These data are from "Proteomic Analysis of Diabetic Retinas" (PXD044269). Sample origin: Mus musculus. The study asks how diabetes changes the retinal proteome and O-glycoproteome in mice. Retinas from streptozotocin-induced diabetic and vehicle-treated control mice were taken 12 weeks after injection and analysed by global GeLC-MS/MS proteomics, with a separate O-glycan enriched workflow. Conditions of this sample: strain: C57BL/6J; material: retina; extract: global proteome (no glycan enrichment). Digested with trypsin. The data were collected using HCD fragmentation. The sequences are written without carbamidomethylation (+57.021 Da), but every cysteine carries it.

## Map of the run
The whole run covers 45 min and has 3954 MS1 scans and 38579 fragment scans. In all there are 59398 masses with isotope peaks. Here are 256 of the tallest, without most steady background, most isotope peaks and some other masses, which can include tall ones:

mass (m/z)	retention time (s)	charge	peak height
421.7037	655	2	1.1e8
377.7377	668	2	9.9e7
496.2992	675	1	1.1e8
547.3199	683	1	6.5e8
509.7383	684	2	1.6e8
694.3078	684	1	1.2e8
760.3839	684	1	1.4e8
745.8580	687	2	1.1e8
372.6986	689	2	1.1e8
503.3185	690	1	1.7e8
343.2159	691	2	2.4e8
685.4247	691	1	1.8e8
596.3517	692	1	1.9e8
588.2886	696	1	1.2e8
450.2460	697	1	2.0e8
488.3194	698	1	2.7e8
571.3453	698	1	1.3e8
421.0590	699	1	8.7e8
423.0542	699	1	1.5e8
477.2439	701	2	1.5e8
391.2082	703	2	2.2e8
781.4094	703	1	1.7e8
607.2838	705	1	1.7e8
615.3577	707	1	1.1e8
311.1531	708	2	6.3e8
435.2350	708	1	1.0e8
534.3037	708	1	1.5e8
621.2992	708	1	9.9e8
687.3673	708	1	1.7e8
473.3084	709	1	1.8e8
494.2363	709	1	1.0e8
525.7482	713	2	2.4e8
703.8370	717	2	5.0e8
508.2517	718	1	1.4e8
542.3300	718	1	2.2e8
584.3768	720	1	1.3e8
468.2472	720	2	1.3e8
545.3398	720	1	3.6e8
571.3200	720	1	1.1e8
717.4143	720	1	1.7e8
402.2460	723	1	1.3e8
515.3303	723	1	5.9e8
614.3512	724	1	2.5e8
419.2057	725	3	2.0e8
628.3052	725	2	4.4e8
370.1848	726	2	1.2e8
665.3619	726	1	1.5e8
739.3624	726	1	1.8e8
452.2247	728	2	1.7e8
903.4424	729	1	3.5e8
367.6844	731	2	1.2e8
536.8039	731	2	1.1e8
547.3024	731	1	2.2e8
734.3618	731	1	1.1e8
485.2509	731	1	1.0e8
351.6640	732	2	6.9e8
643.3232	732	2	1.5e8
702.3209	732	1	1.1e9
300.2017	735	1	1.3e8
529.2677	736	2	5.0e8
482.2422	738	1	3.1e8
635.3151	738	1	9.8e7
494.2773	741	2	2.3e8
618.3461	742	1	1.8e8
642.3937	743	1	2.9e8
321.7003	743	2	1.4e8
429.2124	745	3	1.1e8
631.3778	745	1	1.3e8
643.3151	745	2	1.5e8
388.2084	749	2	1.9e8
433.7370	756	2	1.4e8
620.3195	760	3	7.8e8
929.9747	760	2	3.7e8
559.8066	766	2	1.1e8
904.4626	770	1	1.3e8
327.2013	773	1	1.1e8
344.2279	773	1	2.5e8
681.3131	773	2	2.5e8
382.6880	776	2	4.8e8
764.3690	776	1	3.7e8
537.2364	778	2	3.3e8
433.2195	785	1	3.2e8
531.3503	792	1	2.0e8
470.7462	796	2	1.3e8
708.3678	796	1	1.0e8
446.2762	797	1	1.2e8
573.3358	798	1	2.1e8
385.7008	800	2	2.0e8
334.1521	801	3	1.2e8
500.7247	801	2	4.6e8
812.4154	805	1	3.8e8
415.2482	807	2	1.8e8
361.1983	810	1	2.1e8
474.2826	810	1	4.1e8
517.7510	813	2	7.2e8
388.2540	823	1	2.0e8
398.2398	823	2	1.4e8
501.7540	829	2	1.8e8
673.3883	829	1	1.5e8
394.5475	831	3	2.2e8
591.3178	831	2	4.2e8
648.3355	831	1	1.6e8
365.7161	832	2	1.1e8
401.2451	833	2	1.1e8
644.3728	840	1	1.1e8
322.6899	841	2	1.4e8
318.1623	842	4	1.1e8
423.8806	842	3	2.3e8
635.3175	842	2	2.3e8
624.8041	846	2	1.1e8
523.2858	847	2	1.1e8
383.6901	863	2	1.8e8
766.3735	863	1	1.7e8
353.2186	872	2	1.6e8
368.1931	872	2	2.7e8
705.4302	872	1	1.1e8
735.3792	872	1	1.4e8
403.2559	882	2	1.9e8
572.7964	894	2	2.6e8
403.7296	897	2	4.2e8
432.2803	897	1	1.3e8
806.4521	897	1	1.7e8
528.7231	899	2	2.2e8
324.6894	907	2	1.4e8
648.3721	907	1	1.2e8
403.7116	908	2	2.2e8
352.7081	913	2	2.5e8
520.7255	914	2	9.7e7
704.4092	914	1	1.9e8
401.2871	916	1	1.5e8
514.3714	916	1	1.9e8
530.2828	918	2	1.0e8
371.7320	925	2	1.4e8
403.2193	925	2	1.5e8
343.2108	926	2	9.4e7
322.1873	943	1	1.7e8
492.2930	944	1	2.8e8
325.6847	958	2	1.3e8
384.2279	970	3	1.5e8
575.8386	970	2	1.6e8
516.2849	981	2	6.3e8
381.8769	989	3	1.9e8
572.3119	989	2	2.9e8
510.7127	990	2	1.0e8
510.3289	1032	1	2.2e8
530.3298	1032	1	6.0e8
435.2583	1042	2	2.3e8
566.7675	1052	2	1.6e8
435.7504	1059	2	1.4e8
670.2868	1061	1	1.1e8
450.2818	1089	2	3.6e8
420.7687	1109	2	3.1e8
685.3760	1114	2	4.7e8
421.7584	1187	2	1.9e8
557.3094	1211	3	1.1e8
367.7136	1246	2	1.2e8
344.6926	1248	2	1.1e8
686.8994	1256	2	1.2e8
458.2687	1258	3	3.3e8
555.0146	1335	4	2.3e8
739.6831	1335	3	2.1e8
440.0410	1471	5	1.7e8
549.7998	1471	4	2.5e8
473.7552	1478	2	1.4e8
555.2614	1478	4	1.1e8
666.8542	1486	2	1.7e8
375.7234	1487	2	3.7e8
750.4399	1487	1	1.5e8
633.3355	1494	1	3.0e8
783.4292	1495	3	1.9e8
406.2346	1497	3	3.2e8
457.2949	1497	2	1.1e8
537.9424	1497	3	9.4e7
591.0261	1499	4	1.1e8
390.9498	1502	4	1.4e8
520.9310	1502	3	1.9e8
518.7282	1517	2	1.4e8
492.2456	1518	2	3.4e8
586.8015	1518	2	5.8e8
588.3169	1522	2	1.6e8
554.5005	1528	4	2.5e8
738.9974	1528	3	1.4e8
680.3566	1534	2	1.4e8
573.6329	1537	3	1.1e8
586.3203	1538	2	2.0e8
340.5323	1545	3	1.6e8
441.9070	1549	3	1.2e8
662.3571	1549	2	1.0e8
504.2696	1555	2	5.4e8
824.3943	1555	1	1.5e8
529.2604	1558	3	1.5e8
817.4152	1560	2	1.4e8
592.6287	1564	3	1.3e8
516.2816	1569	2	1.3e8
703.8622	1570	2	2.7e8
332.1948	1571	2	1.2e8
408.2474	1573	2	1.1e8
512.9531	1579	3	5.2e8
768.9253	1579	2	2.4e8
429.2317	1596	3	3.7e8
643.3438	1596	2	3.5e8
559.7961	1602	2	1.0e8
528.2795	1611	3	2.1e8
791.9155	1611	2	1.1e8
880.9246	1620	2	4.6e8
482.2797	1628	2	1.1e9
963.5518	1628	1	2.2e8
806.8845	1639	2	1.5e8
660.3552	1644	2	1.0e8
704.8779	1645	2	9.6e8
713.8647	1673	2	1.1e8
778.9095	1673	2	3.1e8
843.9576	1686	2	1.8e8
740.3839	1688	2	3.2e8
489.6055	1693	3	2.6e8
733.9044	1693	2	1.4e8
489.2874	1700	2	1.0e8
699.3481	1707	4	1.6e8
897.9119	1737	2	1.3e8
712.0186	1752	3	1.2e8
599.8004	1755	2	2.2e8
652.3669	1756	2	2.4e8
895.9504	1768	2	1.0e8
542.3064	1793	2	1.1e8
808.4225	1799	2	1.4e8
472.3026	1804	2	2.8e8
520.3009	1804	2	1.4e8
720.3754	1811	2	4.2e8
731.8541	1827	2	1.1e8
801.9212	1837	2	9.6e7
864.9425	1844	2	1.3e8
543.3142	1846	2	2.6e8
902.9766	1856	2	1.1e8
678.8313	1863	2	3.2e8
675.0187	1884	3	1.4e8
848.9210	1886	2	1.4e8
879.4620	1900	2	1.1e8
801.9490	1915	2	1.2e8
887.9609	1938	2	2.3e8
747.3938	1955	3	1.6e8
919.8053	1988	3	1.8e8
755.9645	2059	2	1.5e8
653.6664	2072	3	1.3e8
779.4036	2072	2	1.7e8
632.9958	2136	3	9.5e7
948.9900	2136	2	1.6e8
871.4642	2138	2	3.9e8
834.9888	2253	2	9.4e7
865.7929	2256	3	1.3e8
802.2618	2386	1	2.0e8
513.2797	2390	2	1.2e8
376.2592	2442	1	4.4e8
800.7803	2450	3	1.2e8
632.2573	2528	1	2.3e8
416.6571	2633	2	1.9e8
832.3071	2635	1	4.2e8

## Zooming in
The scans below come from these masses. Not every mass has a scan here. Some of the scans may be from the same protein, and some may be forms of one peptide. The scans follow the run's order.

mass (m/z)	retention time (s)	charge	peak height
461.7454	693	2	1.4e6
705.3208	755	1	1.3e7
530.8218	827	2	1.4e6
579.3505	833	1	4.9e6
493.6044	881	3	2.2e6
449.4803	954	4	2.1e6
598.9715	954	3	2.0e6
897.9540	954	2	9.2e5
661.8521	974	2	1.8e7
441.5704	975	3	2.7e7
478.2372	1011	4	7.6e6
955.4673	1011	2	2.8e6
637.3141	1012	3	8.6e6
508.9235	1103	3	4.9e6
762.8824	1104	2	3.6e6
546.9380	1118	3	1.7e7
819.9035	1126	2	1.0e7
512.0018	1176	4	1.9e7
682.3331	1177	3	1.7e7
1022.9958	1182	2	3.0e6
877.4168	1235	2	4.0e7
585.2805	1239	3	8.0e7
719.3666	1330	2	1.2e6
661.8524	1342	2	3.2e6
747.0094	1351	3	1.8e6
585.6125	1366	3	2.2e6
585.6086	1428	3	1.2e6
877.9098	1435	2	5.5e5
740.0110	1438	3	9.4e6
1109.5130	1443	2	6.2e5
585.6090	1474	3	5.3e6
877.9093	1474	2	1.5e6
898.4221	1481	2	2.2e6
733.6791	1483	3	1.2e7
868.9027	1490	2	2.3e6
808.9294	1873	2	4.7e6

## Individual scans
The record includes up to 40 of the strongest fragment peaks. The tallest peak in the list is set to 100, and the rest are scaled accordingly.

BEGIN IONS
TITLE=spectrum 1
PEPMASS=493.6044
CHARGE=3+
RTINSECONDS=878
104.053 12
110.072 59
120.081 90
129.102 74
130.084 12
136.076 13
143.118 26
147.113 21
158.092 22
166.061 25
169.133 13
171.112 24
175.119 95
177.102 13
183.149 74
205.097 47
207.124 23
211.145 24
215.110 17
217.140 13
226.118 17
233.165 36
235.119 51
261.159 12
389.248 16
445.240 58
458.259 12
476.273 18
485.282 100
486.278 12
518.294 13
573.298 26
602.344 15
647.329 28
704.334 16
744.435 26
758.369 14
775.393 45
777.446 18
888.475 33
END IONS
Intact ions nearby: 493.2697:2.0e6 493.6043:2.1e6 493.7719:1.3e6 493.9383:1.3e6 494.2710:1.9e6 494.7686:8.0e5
Call: FGAPHPQVQSVRR [80%]; something unlisted [20%]
Annotated peaks: 110.072 (Imm-H), 120.081 (Imm-F), 158.092 (y1-NH3), 175.119 (y1), 177.102 (a2), 205.097 (b2), 226.118 (internal GAP), 476.273 (y8-H2O++), 485.282 (y8++), 602.344 (y10++)

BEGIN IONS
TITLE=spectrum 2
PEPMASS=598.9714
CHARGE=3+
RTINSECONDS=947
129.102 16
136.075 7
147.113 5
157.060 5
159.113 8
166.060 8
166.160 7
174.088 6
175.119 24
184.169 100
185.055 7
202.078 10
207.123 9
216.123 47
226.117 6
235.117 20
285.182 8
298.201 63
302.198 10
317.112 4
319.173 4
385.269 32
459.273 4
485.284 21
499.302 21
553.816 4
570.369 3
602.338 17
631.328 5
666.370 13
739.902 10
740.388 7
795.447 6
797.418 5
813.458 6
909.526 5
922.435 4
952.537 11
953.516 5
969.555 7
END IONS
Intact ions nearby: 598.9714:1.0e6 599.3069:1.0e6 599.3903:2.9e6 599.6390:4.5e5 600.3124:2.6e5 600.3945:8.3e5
Call: NSDFGAPHPQVQSVRR [90%]
Annotated peaks: 174.088 (a2), 175.119 (y1), 185.055 (b2-NH3), 226.117 (internal GAP), 317.112 (b3), 485.284 (y8++), 553.816 (y9++), 602.338 (y10++), 666.370 (y12++), 739.902 (y13++), 797.418 (y14++), 952.537 (y8-NH3), 969.555 (y8)

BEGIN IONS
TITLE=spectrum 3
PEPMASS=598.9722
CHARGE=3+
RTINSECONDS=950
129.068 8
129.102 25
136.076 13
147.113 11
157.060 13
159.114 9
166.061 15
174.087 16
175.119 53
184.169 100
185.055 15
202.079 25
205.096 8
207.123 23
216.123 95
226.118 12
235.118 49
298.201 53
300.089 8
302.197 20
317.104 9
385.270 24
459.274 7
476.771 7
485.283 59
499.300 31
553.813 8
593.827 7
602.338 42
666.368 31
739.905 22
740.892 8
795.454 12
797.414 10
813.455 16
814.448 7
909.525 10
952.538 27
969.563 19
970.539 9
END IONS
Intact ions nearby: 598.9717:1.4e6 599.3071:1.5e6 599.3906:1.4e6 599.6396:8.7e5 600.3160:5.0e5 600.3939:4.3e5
The same precursor as scan 2 and at about the same time. Shared peaks include scan 2's y1, y8, y8++, y9++, y10++, y12++, y13++ and y14++.
Call: NSDFGAPHPQVQSVRR [90%]
Annotated peaks: 174.087 (a2), 175.119 (y1), 185.055 (b2-NH3), 205.096 (internal FG), 207.123 (internal PH-CO), 226.118 (internal PQ), 235.118 (internal PH), 476.771 (y8-NH3++), 485.283 (y8++), 553.813 (y9++), 593.827 (y10-NH3++), 602.338 (y10++), 666.368 (y12++), 739.905 (y13++), 797.414 (y14++), 952.538 (y8-NH3), 969.563 (y8)

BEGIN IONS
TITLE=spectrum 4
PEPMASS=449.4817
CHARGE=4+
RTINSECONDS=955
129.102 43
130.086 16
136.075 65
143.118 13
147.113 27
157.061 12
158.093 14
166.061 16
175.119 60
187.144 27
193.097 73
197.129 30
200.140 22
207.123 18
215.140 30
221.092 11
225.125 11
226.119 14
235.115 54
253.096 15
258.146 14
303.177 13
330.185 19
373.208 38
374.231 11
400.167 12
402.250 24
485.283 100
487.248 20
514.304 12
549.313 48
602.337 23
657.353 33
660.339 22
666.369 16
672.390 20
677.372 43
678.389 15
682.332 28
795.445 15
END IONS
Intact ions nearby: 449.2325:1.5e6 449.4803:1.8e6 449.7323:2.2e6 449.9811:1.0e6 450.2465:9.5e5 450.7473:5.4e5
The same neutral mass as scan 3, at another charge and at about the same time. Shared peaks include scan 3's y1, y8++, y10++ and y12++.
Call: NSDFGAPHPQVQSVRR [70%]; something unlisted [30%]
Annotated peaks: 158.093 (y1-NH3), 175.119 (y1), 226.119 (internal GAP), 485.283 (y8++), 602.337 (y10++), 657.353 (y12-H2O++), 666.369 (y12++)

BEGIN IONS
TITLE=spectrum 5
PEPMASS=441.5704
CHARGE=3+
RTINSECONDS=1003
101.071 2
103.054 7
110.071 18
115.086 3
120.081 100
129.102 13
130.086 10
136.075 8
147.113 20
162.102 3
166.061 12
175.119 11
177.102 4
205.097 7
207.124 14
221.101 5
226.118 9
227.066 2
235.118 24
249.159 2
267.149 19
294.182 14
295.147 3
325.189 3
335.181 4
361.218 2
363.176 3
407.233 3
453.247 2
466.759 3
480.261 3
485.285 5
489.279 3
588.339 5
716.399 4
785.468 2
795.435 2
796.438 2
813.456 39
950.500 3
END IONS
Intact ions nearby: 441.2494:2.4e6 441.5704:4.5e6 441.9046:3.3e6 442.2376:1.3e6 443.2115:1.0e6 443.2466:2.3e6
Call: FGAPHPQVQSVR [99%]
Annotated peaks: 101.071 (Imm-Q), 110.071 (Imm-H), 120.081 (Imm-F), 175.119 (y1), 177.102 (a2), 205.097 (b2), 207.124 (internal PH-CO), 226.118 (internal PQ), 235.118 (internal PH), 295.147 (b6-H2O++), 325.189 (internal PQV), 361.218 (y3), 363.176 (internal HPQ), 407.233 (y7++), 453.247 (internal PQVQ), 466.759 (y8-H2O++), 489.279 (y4), 588.339 (y5), 716.399 (y6), 795.435 (y7-H2O), 796.438 (y7-NH3), 813.456 (y7), 950.500 (y8)

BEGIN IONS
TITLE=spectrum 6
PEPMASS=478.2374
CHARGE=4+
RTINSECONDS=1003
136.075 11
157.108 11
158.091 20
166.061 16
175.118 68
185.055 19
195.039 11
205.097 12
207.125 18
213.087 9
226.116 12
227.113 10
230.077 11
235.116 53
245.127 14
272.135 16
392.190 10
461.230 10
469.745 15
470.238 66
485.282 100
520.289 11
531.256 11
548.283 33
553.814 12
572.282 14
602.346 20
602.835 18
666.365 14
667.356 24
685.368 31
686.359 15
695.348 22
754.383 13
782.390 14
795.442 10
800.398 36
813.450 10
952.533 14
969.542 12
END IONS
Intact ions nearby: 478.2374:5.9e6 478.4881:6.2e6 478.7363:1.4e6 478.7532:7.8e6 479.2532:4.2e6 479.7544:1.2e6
Compared with scan 3, this peptide measures about 115.03 Da heavier. The peaks in common include scan 3's y1, y8++, y9++ and y12++.
Call: DNSDFGAPHPQVQSVRR [90%]
Annotated peaks: 157.108 (y1-H2O), 158.091 (y1-NH3), 175.118 (y1), 226.116 (internal GAP), 230.077 (b2), 485.282 (y8++), 553.814 (y9++), 666.365 (y12++), 952.533 (y8-NH3)

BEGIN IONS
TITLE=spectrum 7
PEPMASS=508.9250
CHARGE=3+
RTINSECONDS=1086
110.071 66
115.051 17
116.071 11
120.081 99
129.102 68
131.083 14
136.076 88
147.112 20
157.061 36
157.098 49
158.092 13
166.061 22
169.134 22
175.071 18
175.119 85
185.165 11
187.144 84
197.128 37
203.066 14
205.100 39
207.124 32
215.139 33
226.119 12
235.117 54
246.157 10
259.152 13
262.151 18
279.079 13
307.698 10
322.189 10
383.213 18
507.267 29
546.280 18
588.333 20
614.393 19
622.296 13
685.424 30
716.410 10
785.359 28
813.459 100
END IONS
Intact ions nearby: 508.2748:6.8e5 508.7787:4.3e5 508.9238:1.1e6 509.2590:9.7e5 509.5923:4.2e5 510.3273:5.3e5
Compared with scan 5, this peptide measures about 202.06 Da heavier. The peaks in common include that scan's y1, y6 and y7.
Call: SDFGAPHPQVQSVR [55%]; something unlisted [45%]
Annotated peaks: 110.071 (Imm-H), 120.081 (Imm-F), 158.092 (y1-NH3), 175.071 (a2), 175.119 (y1), 203.066 (b2), 226.119 (internal GAP), 716.410 (y6), 813.459 (y7)

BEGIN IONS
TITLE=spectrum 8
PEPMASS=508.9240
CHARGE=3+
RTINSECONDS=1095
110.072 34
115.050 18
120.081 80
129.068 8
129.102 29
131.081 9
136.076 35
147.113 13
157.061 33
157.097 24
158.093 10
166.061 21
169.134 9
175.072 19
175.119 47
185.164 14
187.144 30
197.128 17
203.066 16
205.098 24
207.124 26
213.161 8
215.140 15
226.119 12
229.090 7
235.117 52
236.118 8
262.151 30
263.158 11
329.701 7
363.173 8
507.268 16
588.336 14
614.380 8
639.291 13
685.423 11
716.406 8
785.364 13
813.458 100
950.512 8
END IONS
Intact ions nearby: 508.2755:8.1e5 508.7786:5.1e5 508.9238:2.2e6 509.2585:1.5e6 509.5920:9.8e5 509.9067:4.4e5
Against scan 5, this peptide measures about 202.06 Da heavier. Shared peaks include that scan's y1, y5, y6, y7 and y8.
Call: SDFGAPHPQVQSVR [90%]
Annotated peaks: 110.072 (Imm-H), 120.081 (Imm-F), 158.093 (y1-NH3), 175.072 (a2), 175.119 (y1), 203.066 (b2), 226.119 (internal GAP), 588.336 (y5), 716.406 (y6), 813.458 (y7), 950.512 (y8)

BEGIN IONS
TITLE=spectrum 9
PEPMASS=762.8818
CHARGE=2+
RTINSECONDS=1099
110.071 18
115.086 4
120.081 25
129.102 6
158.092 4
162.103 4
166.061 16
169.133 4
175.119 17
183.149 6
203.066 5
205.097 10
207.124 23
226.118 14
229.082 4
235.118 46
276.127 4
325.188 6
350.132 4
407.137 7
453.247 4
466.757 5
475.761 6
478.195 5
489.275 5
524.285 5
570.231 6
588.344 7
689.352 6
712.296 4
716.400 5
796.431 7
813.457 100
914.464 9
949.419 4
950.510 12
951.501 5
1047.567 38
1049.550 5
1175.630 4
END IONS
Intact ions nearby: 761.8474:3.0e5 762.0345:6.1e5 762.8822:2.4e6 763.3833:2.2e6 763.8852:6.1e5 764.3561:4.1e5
The same neutral mass as scan 8, in a different charge state and at about the same time. Shared peaks include that scan's b2, y1, y5, y6, y7 and y8.
Call: SDFGAPHPQVQSVR [99%]
Annotated peaks: 110.071 (Imm-H), 120.081 (Imm-F), 158.092 (y1-NH3), 175.119 (y1), 203.066 (b2), 205.097 (internal FG), 207.124 (internal PH-CO), 226.118 (internal PQ), 235.118 (internal PH), 325.188 (internal PQV), 350.132 (b3), 453.247 (internal PQVQ), 466.757 (y8-H2O++), 475.761 (y8++), 478.195 (b5), 489.275 (y4), 524.285 (y9++), 588.344 (y5), 712.296 (b7), 716.400 (y6), 796.431 (y7-NH3), 813.457 (y7), 950.510 (y8), 1047.567 (y9), 1175.630 (y11)

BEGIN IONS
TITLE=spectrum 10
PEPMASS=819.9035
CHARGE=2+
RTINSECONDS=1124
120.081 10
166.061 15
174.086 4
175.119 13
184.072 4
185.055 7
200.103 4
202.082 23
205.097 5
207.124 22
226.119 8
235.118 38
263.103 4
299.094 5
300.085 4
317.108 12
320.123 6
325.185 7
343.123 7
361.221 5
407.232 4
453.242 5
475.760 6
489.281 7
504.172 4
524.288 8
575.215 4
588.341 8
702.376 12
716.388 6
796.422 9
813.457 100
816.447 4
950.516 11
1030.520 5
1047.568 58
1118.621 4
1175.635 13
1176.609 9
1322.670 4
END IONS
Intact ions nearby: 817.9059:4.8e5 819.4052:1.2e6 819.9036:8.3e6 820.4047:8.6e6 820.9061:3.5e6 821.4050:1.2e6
Compared with scan 8, the neutral mass is about 114.04 Da heavier. Shared peaks include scan 8's y1, y5, y7 and y8. Shifted by that mass: that scan's b2 to 317.108 (b3 here).
Call: NSDFGAPHPQVQSVR [99%]
Annotated peaks: 120.081 (Imm-F), 174.086 (a2), 175.119 (y1), 184.072 (b2-H2O), 185.055 (b2-NH3), 202.082 (b2), 205.097 (internal FG), 207.124 (internal PH-CO), 226.119 (internal PQ), 235.118 (internal PH), 263.103 (internal DF), 299.094 (b3-H2O), 300.085 (b3-NH3), 317.108 (b3), 320.123 (internal DFG), 325.185 (internal PQV), 361.221 (y3), 407.232 (y7++), 453.242 (internal PQVQ), 475.760 (y8++), 489.281 (y4), 504.172 (b5-NH3), 524.288 (y9++), 575.215 (b6-NH3), 588.341 (y5), 796.422 (y7-NH3), 813.457 (y7), 950.516 (y8), 1047.568 (y9), 1175.635 (y11)

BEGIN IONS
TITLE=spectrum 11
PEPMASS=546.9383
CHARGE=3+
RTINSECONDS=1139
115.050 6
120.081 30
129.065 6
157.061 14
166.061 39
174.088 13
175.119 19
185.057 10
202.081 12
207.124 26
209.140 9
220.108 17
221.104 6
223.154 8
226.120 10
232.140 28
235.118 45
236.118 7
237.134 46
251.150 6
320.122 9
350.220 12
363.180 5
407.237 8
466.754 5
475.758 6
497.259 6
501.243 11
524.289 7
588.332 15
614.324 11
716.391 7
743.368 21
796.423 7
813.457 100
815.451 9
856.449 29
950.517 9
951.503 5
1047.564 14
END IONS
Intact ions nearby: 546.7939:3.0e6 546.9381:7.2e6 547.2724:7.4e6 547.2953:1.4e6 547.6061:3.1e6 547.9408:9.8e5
The same neutral mass as scan 10, at another charge and at about the same time. The peaks in common include scan 10's b2, y1, y7, y7++, y8, y8++, y9 and y9++.
Call: NSDFGAPHPQVQSVR [90%]
Annotated peaks: 120.081 (Imm-F), 174.088 (a2), 175.119 (y1), 185.057 (b2-NH3), 202.081 (b2), 226.120 (internal GAP), 320.122 (internal DFG), 363.180 (internal HPQ), 407.237 (y7++), 466.754 (y8-H2O++), 475.758 (y8++), 524.289 (y9++), 716.391 (y6), 796.423 (y7-NH3), 813.457 (y7), 950.517 (y8), 1047.564 (y9)

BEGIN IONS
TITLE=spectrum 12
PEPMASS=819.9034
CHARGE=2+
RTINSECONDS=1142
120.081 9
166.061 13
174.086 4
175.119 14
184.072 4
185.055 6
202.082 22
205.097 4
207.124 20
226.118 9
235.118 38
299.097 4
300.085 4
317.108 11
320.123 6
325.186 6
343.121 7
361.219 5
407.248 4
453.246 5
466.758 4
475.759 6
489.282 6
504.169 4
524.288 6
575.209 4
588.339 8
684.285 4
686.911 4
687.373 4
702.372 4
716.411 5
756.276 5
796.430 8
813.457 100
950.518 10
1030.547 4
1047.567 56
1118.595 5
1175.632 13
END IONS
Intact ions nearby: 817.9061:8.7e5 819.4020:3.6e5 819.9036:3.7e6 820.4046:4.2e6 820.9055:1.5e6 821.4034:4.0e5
The same precursor as scan 10 and at about the same time. The peaks in common include that scan's y4, y5, y7, y8, y8++, y9, y9++ and y11.
Call: NSDFGAPHPQVQSVR [99%]
Annotated peaks: 120.081 (Imm-F), 174.086 (a2), 175.119 (y1), 184.072 (b2-H2O), 185.055 (b2-NH3), 202.082 (b2), 205.097 (internal FG), 207.124 (internal PH-CO), 226.118 (internal PQ), 235.118 (internal PH), 299.097 (b3-H2O), 300.085 (b3-NH3), 317.108 (b3), 320.123 (internal DFG), 325.186 (internal PQV), 361.219 (y3), 453.246 (internal PQVQ), 466.758 (y8-H2O++), 475.759 (y8++), 489.282 (y4), 504.169 (b5-NH3), 524.288 (y9++), 575.209 (b6-NH3), 588.339 (y5), 716.411 (y6), 796.430 (y7-NH3), 813.457 (y7), 950.518 (y8), 1030.547 (y9-NH3), 1047.567 (y9), 1118.595 (y10), 1175.632 (y11)

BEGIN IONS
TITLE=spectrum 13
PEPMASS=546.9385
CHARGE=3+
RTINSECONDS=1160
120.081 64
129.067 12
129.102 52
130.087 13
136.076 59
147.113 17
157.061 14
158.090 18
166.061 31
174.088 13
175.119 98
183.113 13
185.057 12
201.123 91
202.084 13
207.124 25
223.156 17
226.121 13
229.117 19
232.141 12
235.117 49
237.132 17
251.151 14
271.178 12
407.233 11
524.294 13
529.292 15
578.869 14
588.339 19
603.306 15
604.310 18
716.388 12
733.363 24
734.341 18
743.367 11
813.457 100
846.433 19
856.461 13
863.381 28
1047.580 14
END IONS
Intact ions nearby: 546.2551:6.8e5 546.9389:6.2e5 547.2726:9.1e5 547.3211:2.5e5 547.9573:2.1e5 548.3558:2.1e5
Same precursor as scan 11 and at about the same time. Recurring here: that scan's b2, y1, y7, y7++, y9 and y9++.
Call: NSDFGAPHPQVQSVR [75%]; something unlisted [25%]
Annotated peaks: 120.081 (Imm-F), 158.090 (y1-NH3), 174.088 (a2), 175.119 (y1), 185.057 (b2-NH3), 202.084 (b2), 226.121 (internal GAP), 407.233 (y7++), 524.294 (y9++), 588.339 (y5), 813.457 (y7), 1047.580 (y9)

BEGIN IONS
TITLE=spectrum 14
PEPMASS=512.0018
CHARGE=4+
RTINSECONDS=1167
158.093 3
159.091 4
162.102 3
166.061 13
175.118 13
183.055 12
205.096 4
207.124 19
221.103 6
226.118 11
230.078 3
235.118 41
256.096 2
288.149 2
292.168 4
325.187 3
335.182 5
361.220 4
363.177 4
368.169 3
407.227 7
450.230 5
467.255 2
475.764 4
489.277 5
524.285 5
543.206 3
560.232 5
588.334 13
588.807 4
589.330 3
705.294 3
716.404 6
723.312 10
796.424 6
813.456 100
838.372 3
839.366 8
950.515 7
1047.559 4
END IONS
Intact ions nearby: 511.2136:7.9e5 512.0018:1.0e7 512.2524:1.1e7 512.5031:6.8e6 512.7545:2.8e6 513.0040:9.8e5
Compared with scan 11, this peptide measures about 406.19 Da heavier. Recurring here: that scan's y1, y6, y7, y7++, y8, y8++, y9 and y9++.
Call: YKDNSDFGAPHPQVQSVR [90%]
Annotated peaks: 158.093 (y1-NH3), 175.118 (y1), 205.096 (internal FG), 207.124 (internal PH-CO), 226.118 (internal PQ), 230.078 (internal DN), 235.118 (internal PH), 292.168 (b2), 325.187 (internal PQV), 361.220 (y3), 363.177 (internal HPQ), 407.227 (y7++), 467.255 (y8-NH3++), 475.764 (y8++), 489.277 (y4), 524.285 (y9++), 705.294 (b6-H2O), 716.404 (y6), 796.424 (y7-NH3), 813.456 (y7), 950.515 (y8), 1047.559 (y9)

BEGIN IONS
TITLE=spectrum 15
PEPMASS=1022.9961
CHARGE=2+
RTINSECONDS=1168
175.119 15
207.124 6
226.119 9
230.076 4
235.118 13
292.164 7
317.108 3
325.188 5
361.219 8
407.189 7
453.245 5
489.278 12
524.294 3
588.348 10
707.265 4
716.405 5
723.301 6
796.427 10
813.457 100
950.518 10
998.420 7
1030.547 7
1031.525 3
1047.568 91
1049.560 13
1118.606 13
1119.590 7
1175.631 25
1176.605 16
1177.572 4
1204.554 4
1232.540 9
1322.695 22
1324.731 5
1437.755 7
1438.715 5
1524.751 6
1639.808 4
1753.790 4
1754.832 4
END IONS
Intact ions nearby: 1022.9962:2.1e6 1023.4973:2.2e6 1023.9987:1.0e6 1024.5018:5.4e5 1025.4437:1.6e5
Same neutral mass as scan 14, in a different charge state and at about the same time. Recurring here: scan 14's y1, y3, y4, y6, y7, y8, y9 and y9++.
Call: YKDNSDFGAPHPQVQSVR [99%]
Annotated peaks: 175.119 (y1), 207.124 (internal PH-CO), 226.119 (internal PQ), 230.076 (internal DN), 235.118 (internal PH), 292.164 (b2), 317.108 (internal DNS), 325.188 (internal PQV), 361.219 (y3), 407.189 (b3), 453.245 (internal PQVQ), 489.278 (y4), 524.294 (y9++), 588.348 (y5), 716.405 (y6), 723.301 (b6), 796.427 (y7-NH3), 813.457 (y7), 950.518 (y8), 998.420 (b9), 1030.547 (y9-NH3), 1047.568 (y9), 1118.606 (y10), 1175.631 (y11), 1232.540 (b11), 1322.695 (y12), 1524.751 (y14), 1753.790 (b16-H2O)

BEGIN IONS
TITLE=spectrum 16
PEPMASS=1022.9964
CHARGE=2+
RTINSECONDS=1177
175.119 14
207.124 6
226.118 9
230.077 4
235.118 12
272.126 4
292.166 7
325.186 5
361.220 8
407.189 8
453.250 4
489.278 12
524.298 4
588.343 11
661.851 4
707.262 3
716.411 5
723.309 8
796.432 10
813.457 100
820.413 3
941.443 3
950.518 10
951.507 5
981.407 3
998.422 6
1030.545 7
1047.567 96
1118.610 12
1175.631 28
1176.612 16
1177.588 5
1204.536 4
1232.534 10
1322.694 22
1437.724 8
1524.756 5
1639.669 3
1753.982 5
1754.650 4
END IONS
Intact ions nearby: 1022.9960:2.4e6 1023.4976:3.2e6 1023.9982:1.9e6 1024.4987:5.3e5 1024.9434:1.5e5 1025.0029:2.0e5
Same neutral mass as scan 14, at another charge and at about the same time. The peaks in common include that scan's b2, y1, y3, y4, y6, y7, y8 and y9.
Call: YKDNSDFGAPHPQVQSVR [99%]
Annotated peaks: 175.119 (y1), 207.124 (internal PH-CO), 226.118 (internal PQ), 230.077 (internal DN), 235.118 (internal PH), 292.166 (b2), 325.186 (internal PQV), 361.220 (y3), 407.189 (b3), 489.278 (y4), 588.343 (y5), 661.851 (y12++), 716.411 (y6), 796.432 (y7-NH3), 813.457 (y7), 950.518 (y8), 981.407 (b9-NH3), 998.422 (b9), 1030.545 (y9-NH3), 1047.567 (y9), 1118.610 (y10), 1175.631 (y11), 1204.536 (a11), 1232.534 (b11), 1322.694 (y12), 1437.724 (y13), 1524.756 (y14)

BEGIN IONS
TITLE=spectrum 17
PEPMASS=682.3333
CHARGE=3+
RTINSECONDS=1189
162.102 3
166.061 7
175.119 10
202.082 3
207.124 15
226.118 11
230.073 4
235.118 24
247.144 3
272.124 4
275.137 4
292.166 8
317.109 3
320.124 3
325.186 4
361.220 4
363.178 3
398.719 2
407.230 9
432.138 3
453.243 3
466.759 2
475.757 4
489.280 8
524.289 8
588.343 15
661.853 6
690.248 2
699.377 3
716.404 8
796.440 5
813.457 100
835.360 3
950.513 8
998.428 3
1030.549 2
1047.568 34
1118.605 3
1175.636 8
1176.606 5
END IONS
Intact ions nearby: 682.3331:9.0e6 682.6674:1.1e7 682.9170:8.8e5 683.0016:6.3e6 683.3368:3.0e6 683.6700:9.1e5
Same neutral mass as scan 14, at another charge and at about the same time. The peaks in common include that scan's y4, y6, y7, y7++, y8, y8++, y9 and y9++.
Call: YKDNSDFGAPHPQVQSVR [99%]
Annotated peaks: 175.119 (y1), 202.082 (internal NS), 207.124 (internal PH-CO), 226.118 (internal PQ), 235.118 (internal PH), 275.137 (b2-NH3), 292.166 (b2), 317.109 (internal DNS), 320.124 (internal DFG), 325.186 (internal PQV), 361.220 (y3), 363.178 (internal HPQ), 398.719 (y7-NH3++), 407.230 (y7++), 432.138 (internal DNSD), 453.243 (internal PQVQ), 466.759 (y8-H2O++), 475.757 (y8++), 489.280 (y4), 524.289 (y9++), 588.343 (y5), 661.853 (y12++), 699.377 (y6-NH3), 716.404 (y6), 796.440 (y7-NH3), 813.457 (y7), 950.513 (y8), 998.428 (b9), 1030.549 (y9-NH3), 1047.568 (y9), 1118.605 (y10), 1175.636 (y11)

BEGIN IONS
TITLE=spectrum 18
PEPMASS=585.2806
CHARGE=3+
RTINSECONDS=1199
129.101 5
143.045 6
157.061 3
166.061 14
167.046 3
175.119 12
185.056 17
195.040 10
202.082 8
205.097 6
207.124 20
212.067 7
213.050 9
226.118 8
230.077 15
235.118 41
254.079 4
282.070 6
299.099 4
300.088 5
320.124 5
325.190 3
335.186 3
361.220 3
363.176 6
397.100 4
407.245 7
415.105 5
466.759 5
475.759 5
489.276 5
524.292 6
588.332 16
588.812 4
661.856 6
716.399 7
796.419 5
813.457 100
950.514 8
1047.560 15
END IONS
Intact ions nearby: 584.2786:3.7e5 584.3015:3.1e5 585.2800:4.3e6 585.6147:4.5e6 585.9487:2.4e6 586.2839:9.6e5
Compared with scan 11, the neutral mass is about 115.03 Da heavier. Recurring here: scan 11's y1, y6, y7, y8, y8++, y9 and y9++.
Call: DNSDFGAPHPQVQSVR [99%]
Annotated peaks: 175.119 (y1), 202.082 (a2), 205.097 (internal FG), 207.124 (internal PH-CO), 212.067 (b2-H2O), 213.050 (b2-NH3), 226.118 (internal PQ), 230.077 (b2), 235.118 (internal PH), 299.099 (b3-H2O), 300.088 (b3-NH3), 320.124 (internal DFG), 361.220 (y3), 363.176 (internal HPQ), 415.105 (b4-NH3), 466.759 (y8-H2O++), 475.759 (y8++), 489.276 (y4), 524.292 (y9++), 661.856 (y12++), 716.399 (y6), 796.419 (y7-NH3), 813.457 (y7), 950.514 (y8), 1047.560 (y9)

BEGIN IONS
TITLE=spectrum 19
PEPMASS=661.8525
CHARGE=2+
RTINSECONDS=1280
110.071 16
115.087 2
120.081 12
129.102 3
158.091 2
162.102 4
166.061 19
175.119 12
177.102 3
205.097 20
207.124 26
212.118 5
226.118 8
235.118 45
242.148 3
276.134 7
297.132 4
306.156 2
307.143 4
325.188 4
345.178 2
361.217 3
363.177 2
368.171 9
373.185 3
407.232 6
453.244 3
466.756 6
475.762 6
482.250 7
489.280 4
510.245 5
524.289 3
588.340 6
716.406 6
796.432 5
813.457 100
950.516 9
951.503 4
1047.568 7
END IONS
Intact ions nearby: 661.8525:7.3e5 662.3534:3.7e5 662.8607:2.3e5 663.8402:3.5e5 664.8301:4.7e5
Same neutral mass as scan 5, in a different charge state, but 5 min later. The peaks in common include that scan's y1, y3, y4, y5, y6, y7, y7++ and y8.
Call: FGAPHPQVQSVR [99%]
Annotated peaks: 110.071 (Imm-H), 120.081 (Imm-F), 158.091 (y1-NH3), 175.119 (y1), 177.102 (a2), 205.097 (b2), 207.124 (internal PH-CO), 226.118 (internal PQ), 235.118 (internal PH), 276.134 (b3), 306.156 (internal APH), 325.188 (internal PQV), 361.217 (y3), 363.177 (internal HPQ), 373.185 (b4), 407.232 (y7++), 453.244 (internal PQVQ), 466.756 (y8-H2O++), 475.762 (y8++), 482.250 (a5), 489.280 (y4), 510.245 (b5), 524.289 (y9++), 588.340 (y5), 716.406 (y6), 796.432 (y7-NH3), 813.457 (y7), 950.516 (y8), 1047.568 (y9)

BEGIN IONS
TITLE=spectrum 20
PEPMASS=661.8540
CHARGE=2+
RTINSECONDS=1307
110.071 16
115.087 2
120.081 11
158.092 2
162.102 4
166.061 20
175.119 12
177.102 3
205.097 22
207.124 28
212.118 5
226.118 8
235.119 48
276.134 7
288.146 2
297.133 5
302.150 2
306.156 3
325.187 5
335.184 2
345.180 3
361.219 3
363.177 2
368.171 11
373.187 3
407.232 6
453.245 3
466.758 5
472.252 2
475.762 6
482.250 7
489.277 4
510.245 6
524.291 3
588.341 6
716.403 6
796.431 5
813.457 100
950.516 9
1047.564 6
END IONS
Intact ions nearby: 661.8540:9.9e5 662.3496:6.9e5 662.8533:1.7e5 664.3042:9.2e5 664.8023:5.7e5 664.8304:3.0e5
Same precursor as scan 19 and at about the same time. Recurring here: that scan's y5, y6, y7, y7++, y8, y8++, y9 and y9++.
Call: FGAPHPQVQSVR [99%]
Annotated peaks: 110.071 (Imm-H), 120.081 (Imm-F), 158.092 (y1-NH3), 175.119 (y1), 177.102 (a2), 205.097 (b2), 207.124 (internal PH-CO), 226.118 (internal PQ), 235.119 (internal PH), 276.134 (b3), 306.156 (internal APH), 325.187 (internal PQV), 361.219 (y3), 363.177 (internal HPQ), 373.187 (b4), 407.232 (y7++), 453.245 (internal PQVQ), 466.758 (y8-H2O++), 472.252 (y4-NH3), 475.762 (y8++), 482.250 (a5), 489.277 (y4), 510.245 (b5), 524.291 (y9++), 588.341 (y5), 716.403 (y6), 796.431 (y7-NH3), 813.457 (y7), 950.516 (y8), 1047.564 (y9)

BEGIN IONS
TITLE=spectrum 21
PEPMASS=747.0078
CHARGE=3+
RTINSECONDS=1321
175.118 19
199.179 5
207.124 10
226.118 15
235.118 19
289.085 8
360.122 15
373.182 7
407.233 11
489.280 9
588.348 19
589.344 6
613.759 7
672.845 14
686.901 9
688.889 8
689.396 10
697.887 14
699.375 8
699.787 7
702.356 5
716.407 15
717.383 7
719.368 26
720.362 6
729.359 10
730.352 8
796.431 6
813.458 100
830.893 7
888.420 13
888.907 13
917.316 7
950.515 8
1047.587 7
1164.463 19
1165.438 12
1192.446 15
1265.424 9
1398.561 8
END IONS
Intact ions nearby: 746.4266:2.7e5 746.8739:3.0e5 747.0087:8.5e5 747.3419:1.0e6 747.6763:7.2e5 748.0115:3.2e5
Against scan 16, this peptide measures about 194.02 Da heavier. Recurring here: that scan's y1, y4, y5, y6, y7, y8 and y9. Moved by the same mass: that scan's b9 to 1192.446 (b11 here).
Call: GDYKDNSDFGAPHPQVQSVR + a sodium ion in place of a proton (+21.982 Da) (site open) [90%]
Annotated peaks: 175.118 (y1), 207.124 (internal PH-CO), 226.118 (internal PQ), 235.118 (internal PH), 407.233 (y7++), 489.280 (y4), 588.348 (y5), 699.375 (y6-NH3), 716.407 (y6), 730.352 (y13++), 796.431 (y7-NH3), 813.458 (y7), 830.893 (y15++), 888.420 (y16++), 917.316 (b8), 950.515 (y8), 1047.587 (y9), 1164.463 (a11), 1192.446 (b11)

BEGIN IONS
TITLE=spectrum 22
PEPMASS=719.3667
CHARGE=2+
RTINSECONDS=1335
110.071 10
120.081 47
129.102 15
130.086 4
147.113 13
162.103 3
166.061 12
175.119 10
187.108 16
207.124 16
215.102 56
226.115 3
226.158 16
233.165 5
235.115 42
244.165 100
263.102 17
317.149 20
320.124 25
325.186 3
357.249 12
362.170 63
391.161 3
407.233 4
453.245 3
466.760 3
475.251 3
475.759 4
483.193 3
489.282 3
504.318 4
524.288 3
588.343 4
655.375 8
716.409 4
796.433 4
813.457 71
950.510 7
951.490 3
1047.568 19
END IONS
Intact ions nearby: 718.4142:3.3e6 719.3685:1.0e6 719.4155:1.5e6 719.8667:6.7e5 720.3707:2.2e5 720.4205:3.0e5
Compared with scan 9, the neutral mass is about 87.03 Da lighter. Recurring here: scan 9's y4, y5, y6, y7, y8, y8++, y9 and y9++. Shifted by that mass: that scan's b3 to 263.102 (b2 here), b5 to 391.161 (b4 here).
Call: DFGAPHPQVQSVR [99%]
Annotated peaks: 110.071 (Imm-H), 120.081 (Imm-F), 175.119 (y1), 263.102 (b2), 320.124 (b3), 325.186 (internal PQV), 391.161 (b4), 407.233 (y7++), 453.245 (internal PQVQ), 466.760 (y8-H2O++), 475.759 (y8++), 489.282 (y4), 524.288 (y9++), 588.343 (y5), 716.409 (y6), 796.433 (y7-NH3), 813.457 (y7), 950.510 (y8), 1047.568 (y9)

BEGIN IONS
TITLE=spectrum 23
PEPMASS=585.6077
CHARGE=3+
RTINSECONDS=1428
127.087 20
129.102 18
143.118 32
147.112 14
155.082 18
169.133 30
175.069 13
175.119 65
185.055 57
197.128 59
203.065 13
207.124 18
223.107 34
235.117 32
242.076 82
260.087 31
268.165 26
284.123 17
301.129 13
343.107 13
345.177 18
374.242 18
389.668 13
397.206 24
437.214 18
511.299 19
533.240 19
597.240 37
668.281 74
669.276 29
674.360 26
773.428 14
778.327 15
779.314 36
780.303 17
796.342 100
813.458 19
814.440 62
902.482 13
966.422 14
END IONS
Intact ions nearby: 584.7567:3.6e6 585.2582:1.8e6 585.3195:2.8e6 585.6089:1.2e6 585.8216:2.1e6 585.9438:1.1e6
Call: DN[Deamidated]SDFGAPHPQVQSVR [10%]; DNSDFGAPHPQVQ[Deamidated]SVR [10%]; DNSDFGAPHPQ[Deamidated]VQSVR [10%]; something unlisted [70%]
Annotated peaks for the leading candidate: 175.119 (y1), 203.065 (a2), 813.458 (y7)

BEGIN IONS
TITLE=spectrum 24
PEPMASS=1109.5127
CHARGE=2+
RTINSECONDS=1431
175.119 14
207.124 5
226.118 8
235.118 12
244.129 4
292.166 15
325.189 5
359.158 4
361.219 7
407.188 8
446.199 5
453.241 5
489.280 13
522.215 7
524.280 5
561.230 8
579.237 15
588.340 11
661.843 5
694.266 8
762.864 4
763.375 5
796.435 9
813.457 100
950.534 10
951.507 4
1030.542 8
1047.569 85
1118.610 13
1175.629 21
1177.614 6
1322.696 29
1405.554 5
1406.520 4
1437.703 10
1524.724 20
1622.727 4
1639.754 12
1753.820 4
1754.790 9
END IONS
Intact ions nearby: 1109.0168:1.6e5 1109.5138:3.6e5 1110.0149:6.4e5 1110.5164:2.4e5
Compared with scan 21, this peptide measures about 20.99 Da lighter. Shared peaks include that scan's y1, y4, y5, y7, y8 and y9.
Call: GDYKDN[Deamidated]SDFGAPHPQVQSVR [98%]
Annotated peaks: 175.119 (y1), 207.124 (internal PH-CO), 226.118 (internal PQ), 235.118 (internal PH), 244.129 (internal KD), 292.166 (internal YK), 325.189 (internal PQV), 359.158 (internal KDN[Deamidated]), 361.219 (y3), 446.199 (b4-H2O), 489.280 (y4), 561.230 (b5-H2O), 579.237 (b5), 588.340 (y5), 661.843 (y12++), 694.266 (b6), 796.435 (y7-NH3), 813.457 (y7), 950.534 (y8), 1030.542 (y9-NH3), 1047.569 (y9), 1118.610 (y10), 1175.629 (y11), 1322.696 (y12), 1405.554 (b13), 1437.703 (y13), 1622.727 (y15-NH3), 1639.754 (y15), 1754.790 (y16)

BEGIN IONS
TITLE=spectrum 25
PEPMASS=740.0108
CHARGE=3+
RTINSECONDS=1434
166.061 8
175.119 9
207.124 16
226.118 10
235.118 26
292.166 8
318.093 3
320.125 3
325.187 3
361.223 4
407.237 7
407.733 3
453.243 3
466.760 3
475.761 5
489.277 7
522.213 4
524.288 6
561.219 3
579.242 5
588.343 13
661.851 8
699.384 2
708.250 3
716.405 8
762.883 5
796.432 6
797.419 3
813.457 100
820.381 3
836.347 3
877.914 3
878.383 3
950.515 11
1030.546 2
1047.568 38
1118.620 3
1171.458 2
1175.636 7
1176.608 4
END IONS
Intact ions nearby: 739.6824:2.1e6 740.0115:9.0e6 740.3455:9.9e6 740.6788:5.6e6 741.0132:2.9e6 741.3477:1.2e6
The same neutral mass as scan 24, in a different charge state and at about the same time. The peaks in common include scan 24's y4, y5, y7, y8, y9, y10, y11 and y12++.
Call: GDYKDN[Deamidated]SDFGAPHPQVQSVR [98%]
Annotated peaks: 175.119 (y1), 207.124 (internal PH-CO), 226.118 (internal PQ), 235.118 (internal PH), 292.166 (internal YK), 318.093 (internal DN[Deamidated]S), 320.125 (internal DFG), 325.187 (internal PQV), 361.223 (y3), 407.237 (y7++), 453.243 (internal PQVQ), 466.760 (y8-H2O++), 475.761 (y8++), 489.277 (y4), 524.288 (y9++), 579.242 (b5), 588.343 (y5), 661.851 (y12++), 699.384 (y6-NH3), 716.405 (y6), 762.883 (y14++), 796.432 (y7-NH3), 813.457 (y7), 820.381 (y15++), 877.914 (y16++), 950.515 (y8), 1030.546 (y9-NH3), 1047.568 (y9), 1118.620 (y10), 1171.458 (b11), 1175.636 (y11)

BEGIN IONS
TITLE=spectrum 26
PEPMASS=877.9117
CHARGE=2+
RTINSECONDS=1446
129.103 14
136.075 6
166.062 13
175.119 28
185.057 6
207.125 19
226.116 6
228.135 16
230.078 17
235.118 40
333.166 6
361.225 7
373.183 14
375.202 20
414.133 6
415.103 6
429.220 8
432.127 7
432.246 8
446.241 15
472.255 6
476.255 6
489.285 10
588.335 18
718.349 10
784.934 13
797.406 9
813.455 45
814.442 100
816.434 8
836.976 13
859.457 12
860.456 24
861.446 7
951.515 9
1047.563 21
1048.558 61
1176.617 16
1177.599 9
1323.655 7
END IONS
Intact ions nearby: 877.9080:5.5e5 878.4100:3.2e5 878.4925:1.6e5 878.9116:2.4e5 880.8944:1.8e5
Against scan 18, this peptide measures about 0.99 Da heavier. Shared peaks include that scan's b2, y1, y3 and y4. Moved by the same mass, divided by the ion's charge: that scan's y7 to 814.442, y8 to 951.515, y8++ to 476.255, y9 to 1048.558.
Call: DNSDFGAPHPQ[Deamidated]VQSVR [85%]; DNSDFGAPHPQVQ[Deamidated]SVR [10%]
Annotated peaks for the leading candidate: 175.119 (y1), 207.125 (internal PH-CO), 228.135 (internal VQ), 230.078 (b2), 235.118 (internal PH), 361.225 (y3), 414.133 (b4-H2O), 415.103 (b4-NH3), 472.255 (y4-NH3), 476.255 (y8++), 489.285 (y4), 588.335 (y5), 797.406 (y7-NH3), 814.442 (y7), 951.515 (y8), 1048.558 (y9), 1176.617 (y11)

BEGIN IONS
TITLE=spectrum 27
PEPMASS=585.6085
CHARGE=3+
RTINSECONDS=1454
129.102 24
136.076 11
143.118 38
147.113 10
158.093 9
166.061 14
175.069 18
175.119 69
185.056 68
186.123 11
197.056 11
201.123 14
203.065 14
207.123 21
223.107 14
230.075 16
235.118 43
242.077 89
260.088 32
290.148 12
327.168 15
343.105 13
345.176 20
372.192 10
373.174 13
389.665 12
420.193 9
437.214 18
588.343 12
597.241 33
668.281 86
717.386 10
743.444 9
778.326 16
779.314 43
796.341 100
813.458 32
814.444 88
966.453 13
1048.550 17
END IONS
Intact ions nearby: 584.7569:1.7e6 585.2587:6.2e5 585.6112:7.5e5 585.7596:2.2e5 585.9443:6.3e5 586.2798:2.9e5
Same neutral mass as scan 26, in a different charge state and at about the same time. The peaks in common include that scan's b2, y1, y5, y7 and y9.
Call: DNSDFGAPHPQ[Deamidated]VQSVR [85%]; something unlisted [15%]
Annotated peaks: 158.093 (y1-NH3), 175.119 (y1), 230.075 (b2), 588.343 (y5), 717.386 (y6), 814.444 (y7), 1048.550 (y9)

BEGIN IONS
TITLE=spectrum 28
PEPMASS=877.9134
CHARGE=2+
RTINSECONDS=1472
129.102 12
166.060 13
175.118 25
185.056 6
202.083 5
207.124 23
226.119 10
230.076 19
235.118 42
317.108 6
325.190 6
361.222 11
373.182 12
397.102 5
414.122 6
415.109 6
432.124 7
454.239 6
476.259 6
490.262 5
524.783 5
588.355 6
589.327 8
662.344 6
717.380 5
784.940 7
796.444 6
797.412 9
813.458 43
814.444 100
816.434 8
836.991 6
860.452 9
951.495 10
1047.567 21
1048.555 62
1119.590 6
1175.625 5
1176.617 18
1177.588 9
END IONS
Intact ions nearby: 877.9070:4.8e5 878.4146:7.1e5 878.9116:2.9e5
The same precursor as scan 26 and at about the same time. A modification may sit on another residue here, which would move the fragments between the two sites. Shared peaks include that scan's b2, y1, y3, y7, y8, y8++, y9 and y11.
Call: DNSDFGAPHPQVQ[Deamidated]SVR [85%]; something unlisted [15%]
Annotated peaks: 175.118 (y1), 202.083 (a2), 207.124 (internal PH-CO), 226.119 (internal PQ), 230.076 (b2), 235.118 (internal PH), 317.108 (b3), 361.222 (y3), 414.122 (b4-H2O), 415.109 (b4-NH3), 476.259 (y8++), 490.262 (y4), 524.783 (y9++), 589.327 (y5), 662.344 (y12++), 717.380 (y6), 796.444 (y7-H2O), 797.412 (y7-NH3), 814.444 (y7), 951.495 (y8), 1048.555 (y9), 1119.590 (y10), 1176.617 (y11)

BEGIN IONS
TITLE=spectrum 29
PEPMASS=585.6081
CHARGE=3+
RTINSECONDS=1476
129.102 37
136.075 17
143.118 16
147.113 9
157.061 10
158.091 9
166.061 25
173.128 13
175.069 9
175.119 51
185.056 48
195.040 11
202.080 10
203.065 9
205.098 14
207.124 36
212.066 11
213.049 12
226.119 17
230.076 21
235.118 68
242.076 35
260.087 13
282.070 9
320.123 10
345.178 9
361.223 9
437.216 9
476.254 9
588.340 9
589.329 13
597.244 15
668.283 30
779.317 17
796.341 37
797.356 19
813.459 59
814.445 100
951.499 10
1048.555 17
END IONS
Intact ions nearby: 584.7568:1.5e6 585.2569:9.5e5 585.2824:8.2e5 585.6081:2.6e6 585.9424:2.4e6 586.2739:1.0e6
The same precursor as scan 27 and at about the same time. A modification may sit on another residue here, which would move the fragments between the two sites. The peaks in common include scan 27's b2, y1, y7 and y9.
Call: DNSDFGAPHPQVQ[Deamidated]SVR [75%]; DNSDFGAPHPQ[Deamidated]VQSVR [15%]; something unlisted [10%]
Annotated peaks for the leading candidate: 158.091 (y1-NH3), 175.119 (y1), 202.080 (a2), 212.066 (b2-H2O), 213.049 (b2-NH3), 226.119 (internal GAP), 230.076 (b2), 320.123 (internal DFG), 361.223 (y3), 476.254 (y8++), 589.329 (y5), 814.445 (y7), 951.499 (y8), 1048.555 (y9)

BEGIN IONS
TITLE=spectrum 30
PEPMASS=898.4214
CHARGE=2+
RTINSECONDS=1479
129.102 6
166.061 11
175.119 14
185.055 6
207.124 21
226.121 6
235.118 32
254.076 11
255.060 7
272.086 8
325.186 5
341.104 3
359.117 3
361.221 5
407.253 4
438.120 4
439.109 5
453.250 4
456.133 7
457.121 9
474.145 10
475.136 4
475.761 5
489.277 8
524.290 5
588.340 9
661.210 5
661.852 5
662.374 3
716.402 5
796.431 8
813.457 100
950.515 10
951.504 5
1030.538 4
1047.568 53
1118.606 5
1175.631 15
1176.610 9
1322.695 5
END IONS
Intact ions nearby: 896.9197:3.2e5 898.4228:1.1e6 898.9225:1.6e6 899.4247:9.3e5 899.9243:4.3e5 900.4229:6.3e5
Against scan 18, the neutral mass is about 42.01 Da heavier. Shared peaks include scan 18's y4, y6, y7, y8, y8++, y9, y9++ and y12++. Moved by the same mass: scan 18's b2 to 272.086.
Call: [Acetyl]-DNSDFGAPHPQVQSVR [75%]; something unlisted [25%]
Annotated peaks: 175.119 (y1), 207.124 (internal PH-CO), 235.118 (internal PH), 254.076 (b2-H2O), 255.060 (b2-NH3), 272.086 (b2), 325.186 (internal PQV), 359.117 (b3), 361.221 (y3), 456.133 (b4-H2O), 457.121 (b4-NH3), 474.145 (b4), 475.761 (y8++), 489.277 (y4), 524.290 (y9++), 588.340 (y5), 661.210 (b6-NH3), 661.852 (y12++), 716.402 (y6), 796.431 (y7-NH3), 813.457 (y7), 950.515 (y8), 1030.538 (y9-NH3), 1047.568 (y9), 1118.606 (y10), 1175.631 (y11), 1322.695 (y12)

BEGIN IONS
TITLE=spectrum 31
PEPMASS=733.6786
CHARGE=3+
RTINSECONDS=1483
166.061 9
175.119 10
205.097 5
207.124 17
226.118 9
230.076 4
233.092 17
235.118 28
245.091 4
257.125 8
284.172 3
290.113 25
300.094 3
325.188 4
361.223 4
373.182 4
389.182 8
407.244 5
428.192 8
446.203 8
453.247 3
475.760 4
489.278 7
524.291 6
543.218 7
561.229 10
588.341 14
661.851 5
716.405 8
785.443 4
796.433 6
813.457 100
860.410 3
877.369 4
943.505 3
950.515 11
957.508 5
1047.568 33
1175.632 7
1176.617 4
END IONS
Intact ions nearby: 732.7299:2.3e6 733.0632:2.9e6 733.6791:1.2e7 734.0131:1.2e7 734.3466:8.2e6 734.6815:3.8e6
Against scan 25, the neutral mass is about 19.00 Da lighter. The peaks in common include that scan's y6, y7, y8, y8++, y9, y9++, y11 and y12++.
Call: GD[Dehydrated]YKDNSDFGAPHPQVQSVR [70%]; GDYKD[Dehydrated]NSDFGAPHPQVQSVR [10%]; something unlisted [20%]
Annotated peaks for the leading candidate: 175.119 (y1), 205.097 (internal FG), 207.124 (internal PH-CO), 226.118 (internal PQ), 230.076 (internal DN), 235.118 (internal PH), 290.113 (a3), 300.094 (b3-H2O), 325.188 (internal PQV), 361.223 (y3), 389.182 (internal D[Dehydrated]YK), 428.192 (b4-H2O), 446.203 (b4), 453.247 (internal PQVQ), 475.760 (y8++), 489.278 (y4), 524.291 (y9++), 543.218 (b5-H2O), 561.229 (b5), 588.341 (y5), 661.851 (y12++), 716.405 (y6), 796.433 (y7-NH3), 813.457 (y7), 950.515 (y8), 1047.568 (y9), 1175.632 (y11)

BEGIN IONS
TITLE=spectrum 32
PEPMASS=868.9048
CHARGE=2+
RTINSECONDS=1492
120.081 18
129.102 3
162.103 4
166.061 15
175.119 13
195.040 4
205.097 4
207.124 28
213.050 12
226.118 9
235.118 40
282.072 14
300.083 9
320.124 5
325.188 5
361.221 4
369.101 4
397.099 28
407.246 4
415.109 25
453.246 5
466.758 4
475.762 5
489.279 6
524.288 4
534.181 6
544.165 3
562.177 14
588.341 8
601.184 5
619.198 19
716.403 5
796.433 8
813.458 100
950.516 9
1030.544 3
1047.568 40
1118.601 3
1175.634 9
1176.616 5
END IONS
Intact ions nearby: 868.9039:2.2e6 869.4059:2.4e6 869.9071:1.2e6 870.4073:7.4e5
Relative to scan 18, this peptide measures about 17.02 Da lighter. Shared peaks include scan 18's y3, y4, y6, y7, y8, y8++, y9 and y9++. Shifted by that mass: that scan's b2 to 213.050.
Call: DN[Ammonia-loss]SDFGAPHPQVQSVR [75%]; something unlisted [25%]
Annotated peaks: 120.081 (Imm-F), 175.119 (y1), 195.040 (b2-H2O), 205.097 (internal FG), 207.124 (internal PH-CO), 213.050 (b2), 226.118 (internal PQ), 235.118 (internal PH), 282.072 (b3-H2O), 300.083 (b3), 320.124 (internal DFG), 325.188 (internal PQV), 361.221 (y3), 397.099 (b4-H2O), 415.109 (b4), 453.246 (internal PQVQ), 466.758 (y8-H2O++), 475.762 (y8++), 489.279 (y4), 524.288 (y9++), 534.181 (a5), 544.165 (b5-H2O), 562.177 (b5), 588.341 (y5), 601.184 (b6-H2O), 619.198 (b6), 716.403 (y6), 796.433 (y7-NH3), 813.458 (y7), 950.516 (y8), 1030.544 (y9-NH3), 1047.568 (y9), 1118.601 (y10), 1175.634 (y11)

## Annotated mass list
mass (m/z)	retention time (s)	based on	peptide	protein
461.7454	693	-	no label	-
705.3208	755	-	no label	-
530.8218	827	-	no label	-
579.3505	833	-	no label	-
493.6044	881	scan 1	FGAPHPQVQSVRR (uncertain)	Crybb2, if the peptide is right
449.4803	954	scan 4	NSDFGAPHPQVQSVRR (uncertain)	Crybb2, if the peptide is right
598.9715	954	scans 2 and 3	NSDFGAPHPQVQSVRR	Crybb2
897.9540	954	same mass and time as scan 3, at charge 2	NSDFGAPHPQVQSVRR	Crybb2
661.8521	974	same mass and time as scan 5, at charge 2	FGAPHPQVQSVR	Crybb2
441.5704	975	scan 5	FGAPHPQVQSVR	Crybb2
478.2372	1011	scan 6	DNSDFGAPHPQVQSVRR	Crybb2
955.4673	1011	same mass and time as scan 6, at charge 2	DNSDFGAPHPQVQSVRR	Crybb2
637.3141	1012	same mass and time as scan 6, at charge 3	DNSDFGAPHPQVQSVRR	Crybb2
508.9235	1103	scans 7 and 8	SDFGAPHPQVQSVR	Crybb2
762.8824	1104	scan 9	SDFGAPHPQVQSVR	Crybb2
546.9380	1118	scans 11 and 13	NSDFGAPHPQVQSVR	Crybb2
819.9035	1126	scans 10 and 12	NSDFGAPHPQVQSVR	Crybb2
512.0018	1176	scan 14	YKDNSDFGAPHPQVQSVR	Crybb2
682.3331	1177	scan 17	YKDNSDFGAPHPQVQSVR	Crybb2
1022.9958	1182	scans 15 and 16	YKDNSDFGAPHPQVQSVR	Crybb2
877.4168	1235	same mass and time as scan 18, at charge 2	DNSDFGAPHPQVQSVR	Crybb2
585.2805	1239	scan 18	DNSDFGAPHPQVQSVR	Crybb2
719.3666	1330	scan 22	DFGAPHPQVQSVR	Crybb2
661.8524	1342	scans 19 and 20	FGAPHPQVQSVR	Crybb2
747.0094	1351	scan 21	GDYKDNSDFGAPHPQVQSVR + a sodium ion in place of a proton (+21.982 Da) (site open)	Crybb2
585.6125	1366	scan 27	DNSDFGAPHPQ[Deamidated]VQSVR	Crybb2
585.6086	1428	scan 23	DN[Deamidated]SDFGAPHPQVQSVR (only a guess)	Crybb2, if the peptide is right
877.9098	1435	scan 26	DNSDFGAPHPQ[Deamidated]VQSVR (site uncertain)	Crybb2
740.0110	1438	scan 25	GDYKDN[Deamidated]SDFGAPHPQVQSVR	Crybb2
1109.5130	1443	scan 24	GDYKDN[Deamidated]SDFGAPHPQVQSVR	Crybb2
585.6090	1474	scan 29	DNSDFGAPHPQVQ[Deamidated]SVR (site uncertain)	Crybb2
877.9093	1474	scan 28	DNSDFGAPHPQVQ[Deamidated]SVR	Crybb2
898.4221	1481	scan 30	[Acetyl]-DNSDFGAPHPQVQSVR (uncertain)	Crybb2, if the peptide is right
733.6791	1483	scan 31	GD[Dehydrated]YKDNSDFGAPHPQVQSVR (uncertain)	Crybb2, if the peptide is right
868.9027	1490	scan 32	DN[Ammonia-loss]SDFGAPHPQVQSVR (uncertain)	Crybb2, if the peptide is right
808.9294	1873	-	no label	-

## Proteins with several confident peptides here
- Scans 2, 3, 5, 6, 8, 9, 10, 11, 12, 14, 15, 16, 17, 18, 19, 20, 21, 22, 24, 25, 26, 27, 28 and 29: 9 peptides of Beta-crystallin B2 (Crybb2, P62696). These scans cover residues 169-189 of its 205 residues. Scans 1, 4, 7, 13, 23, 30, 31 and 32 may belong here too.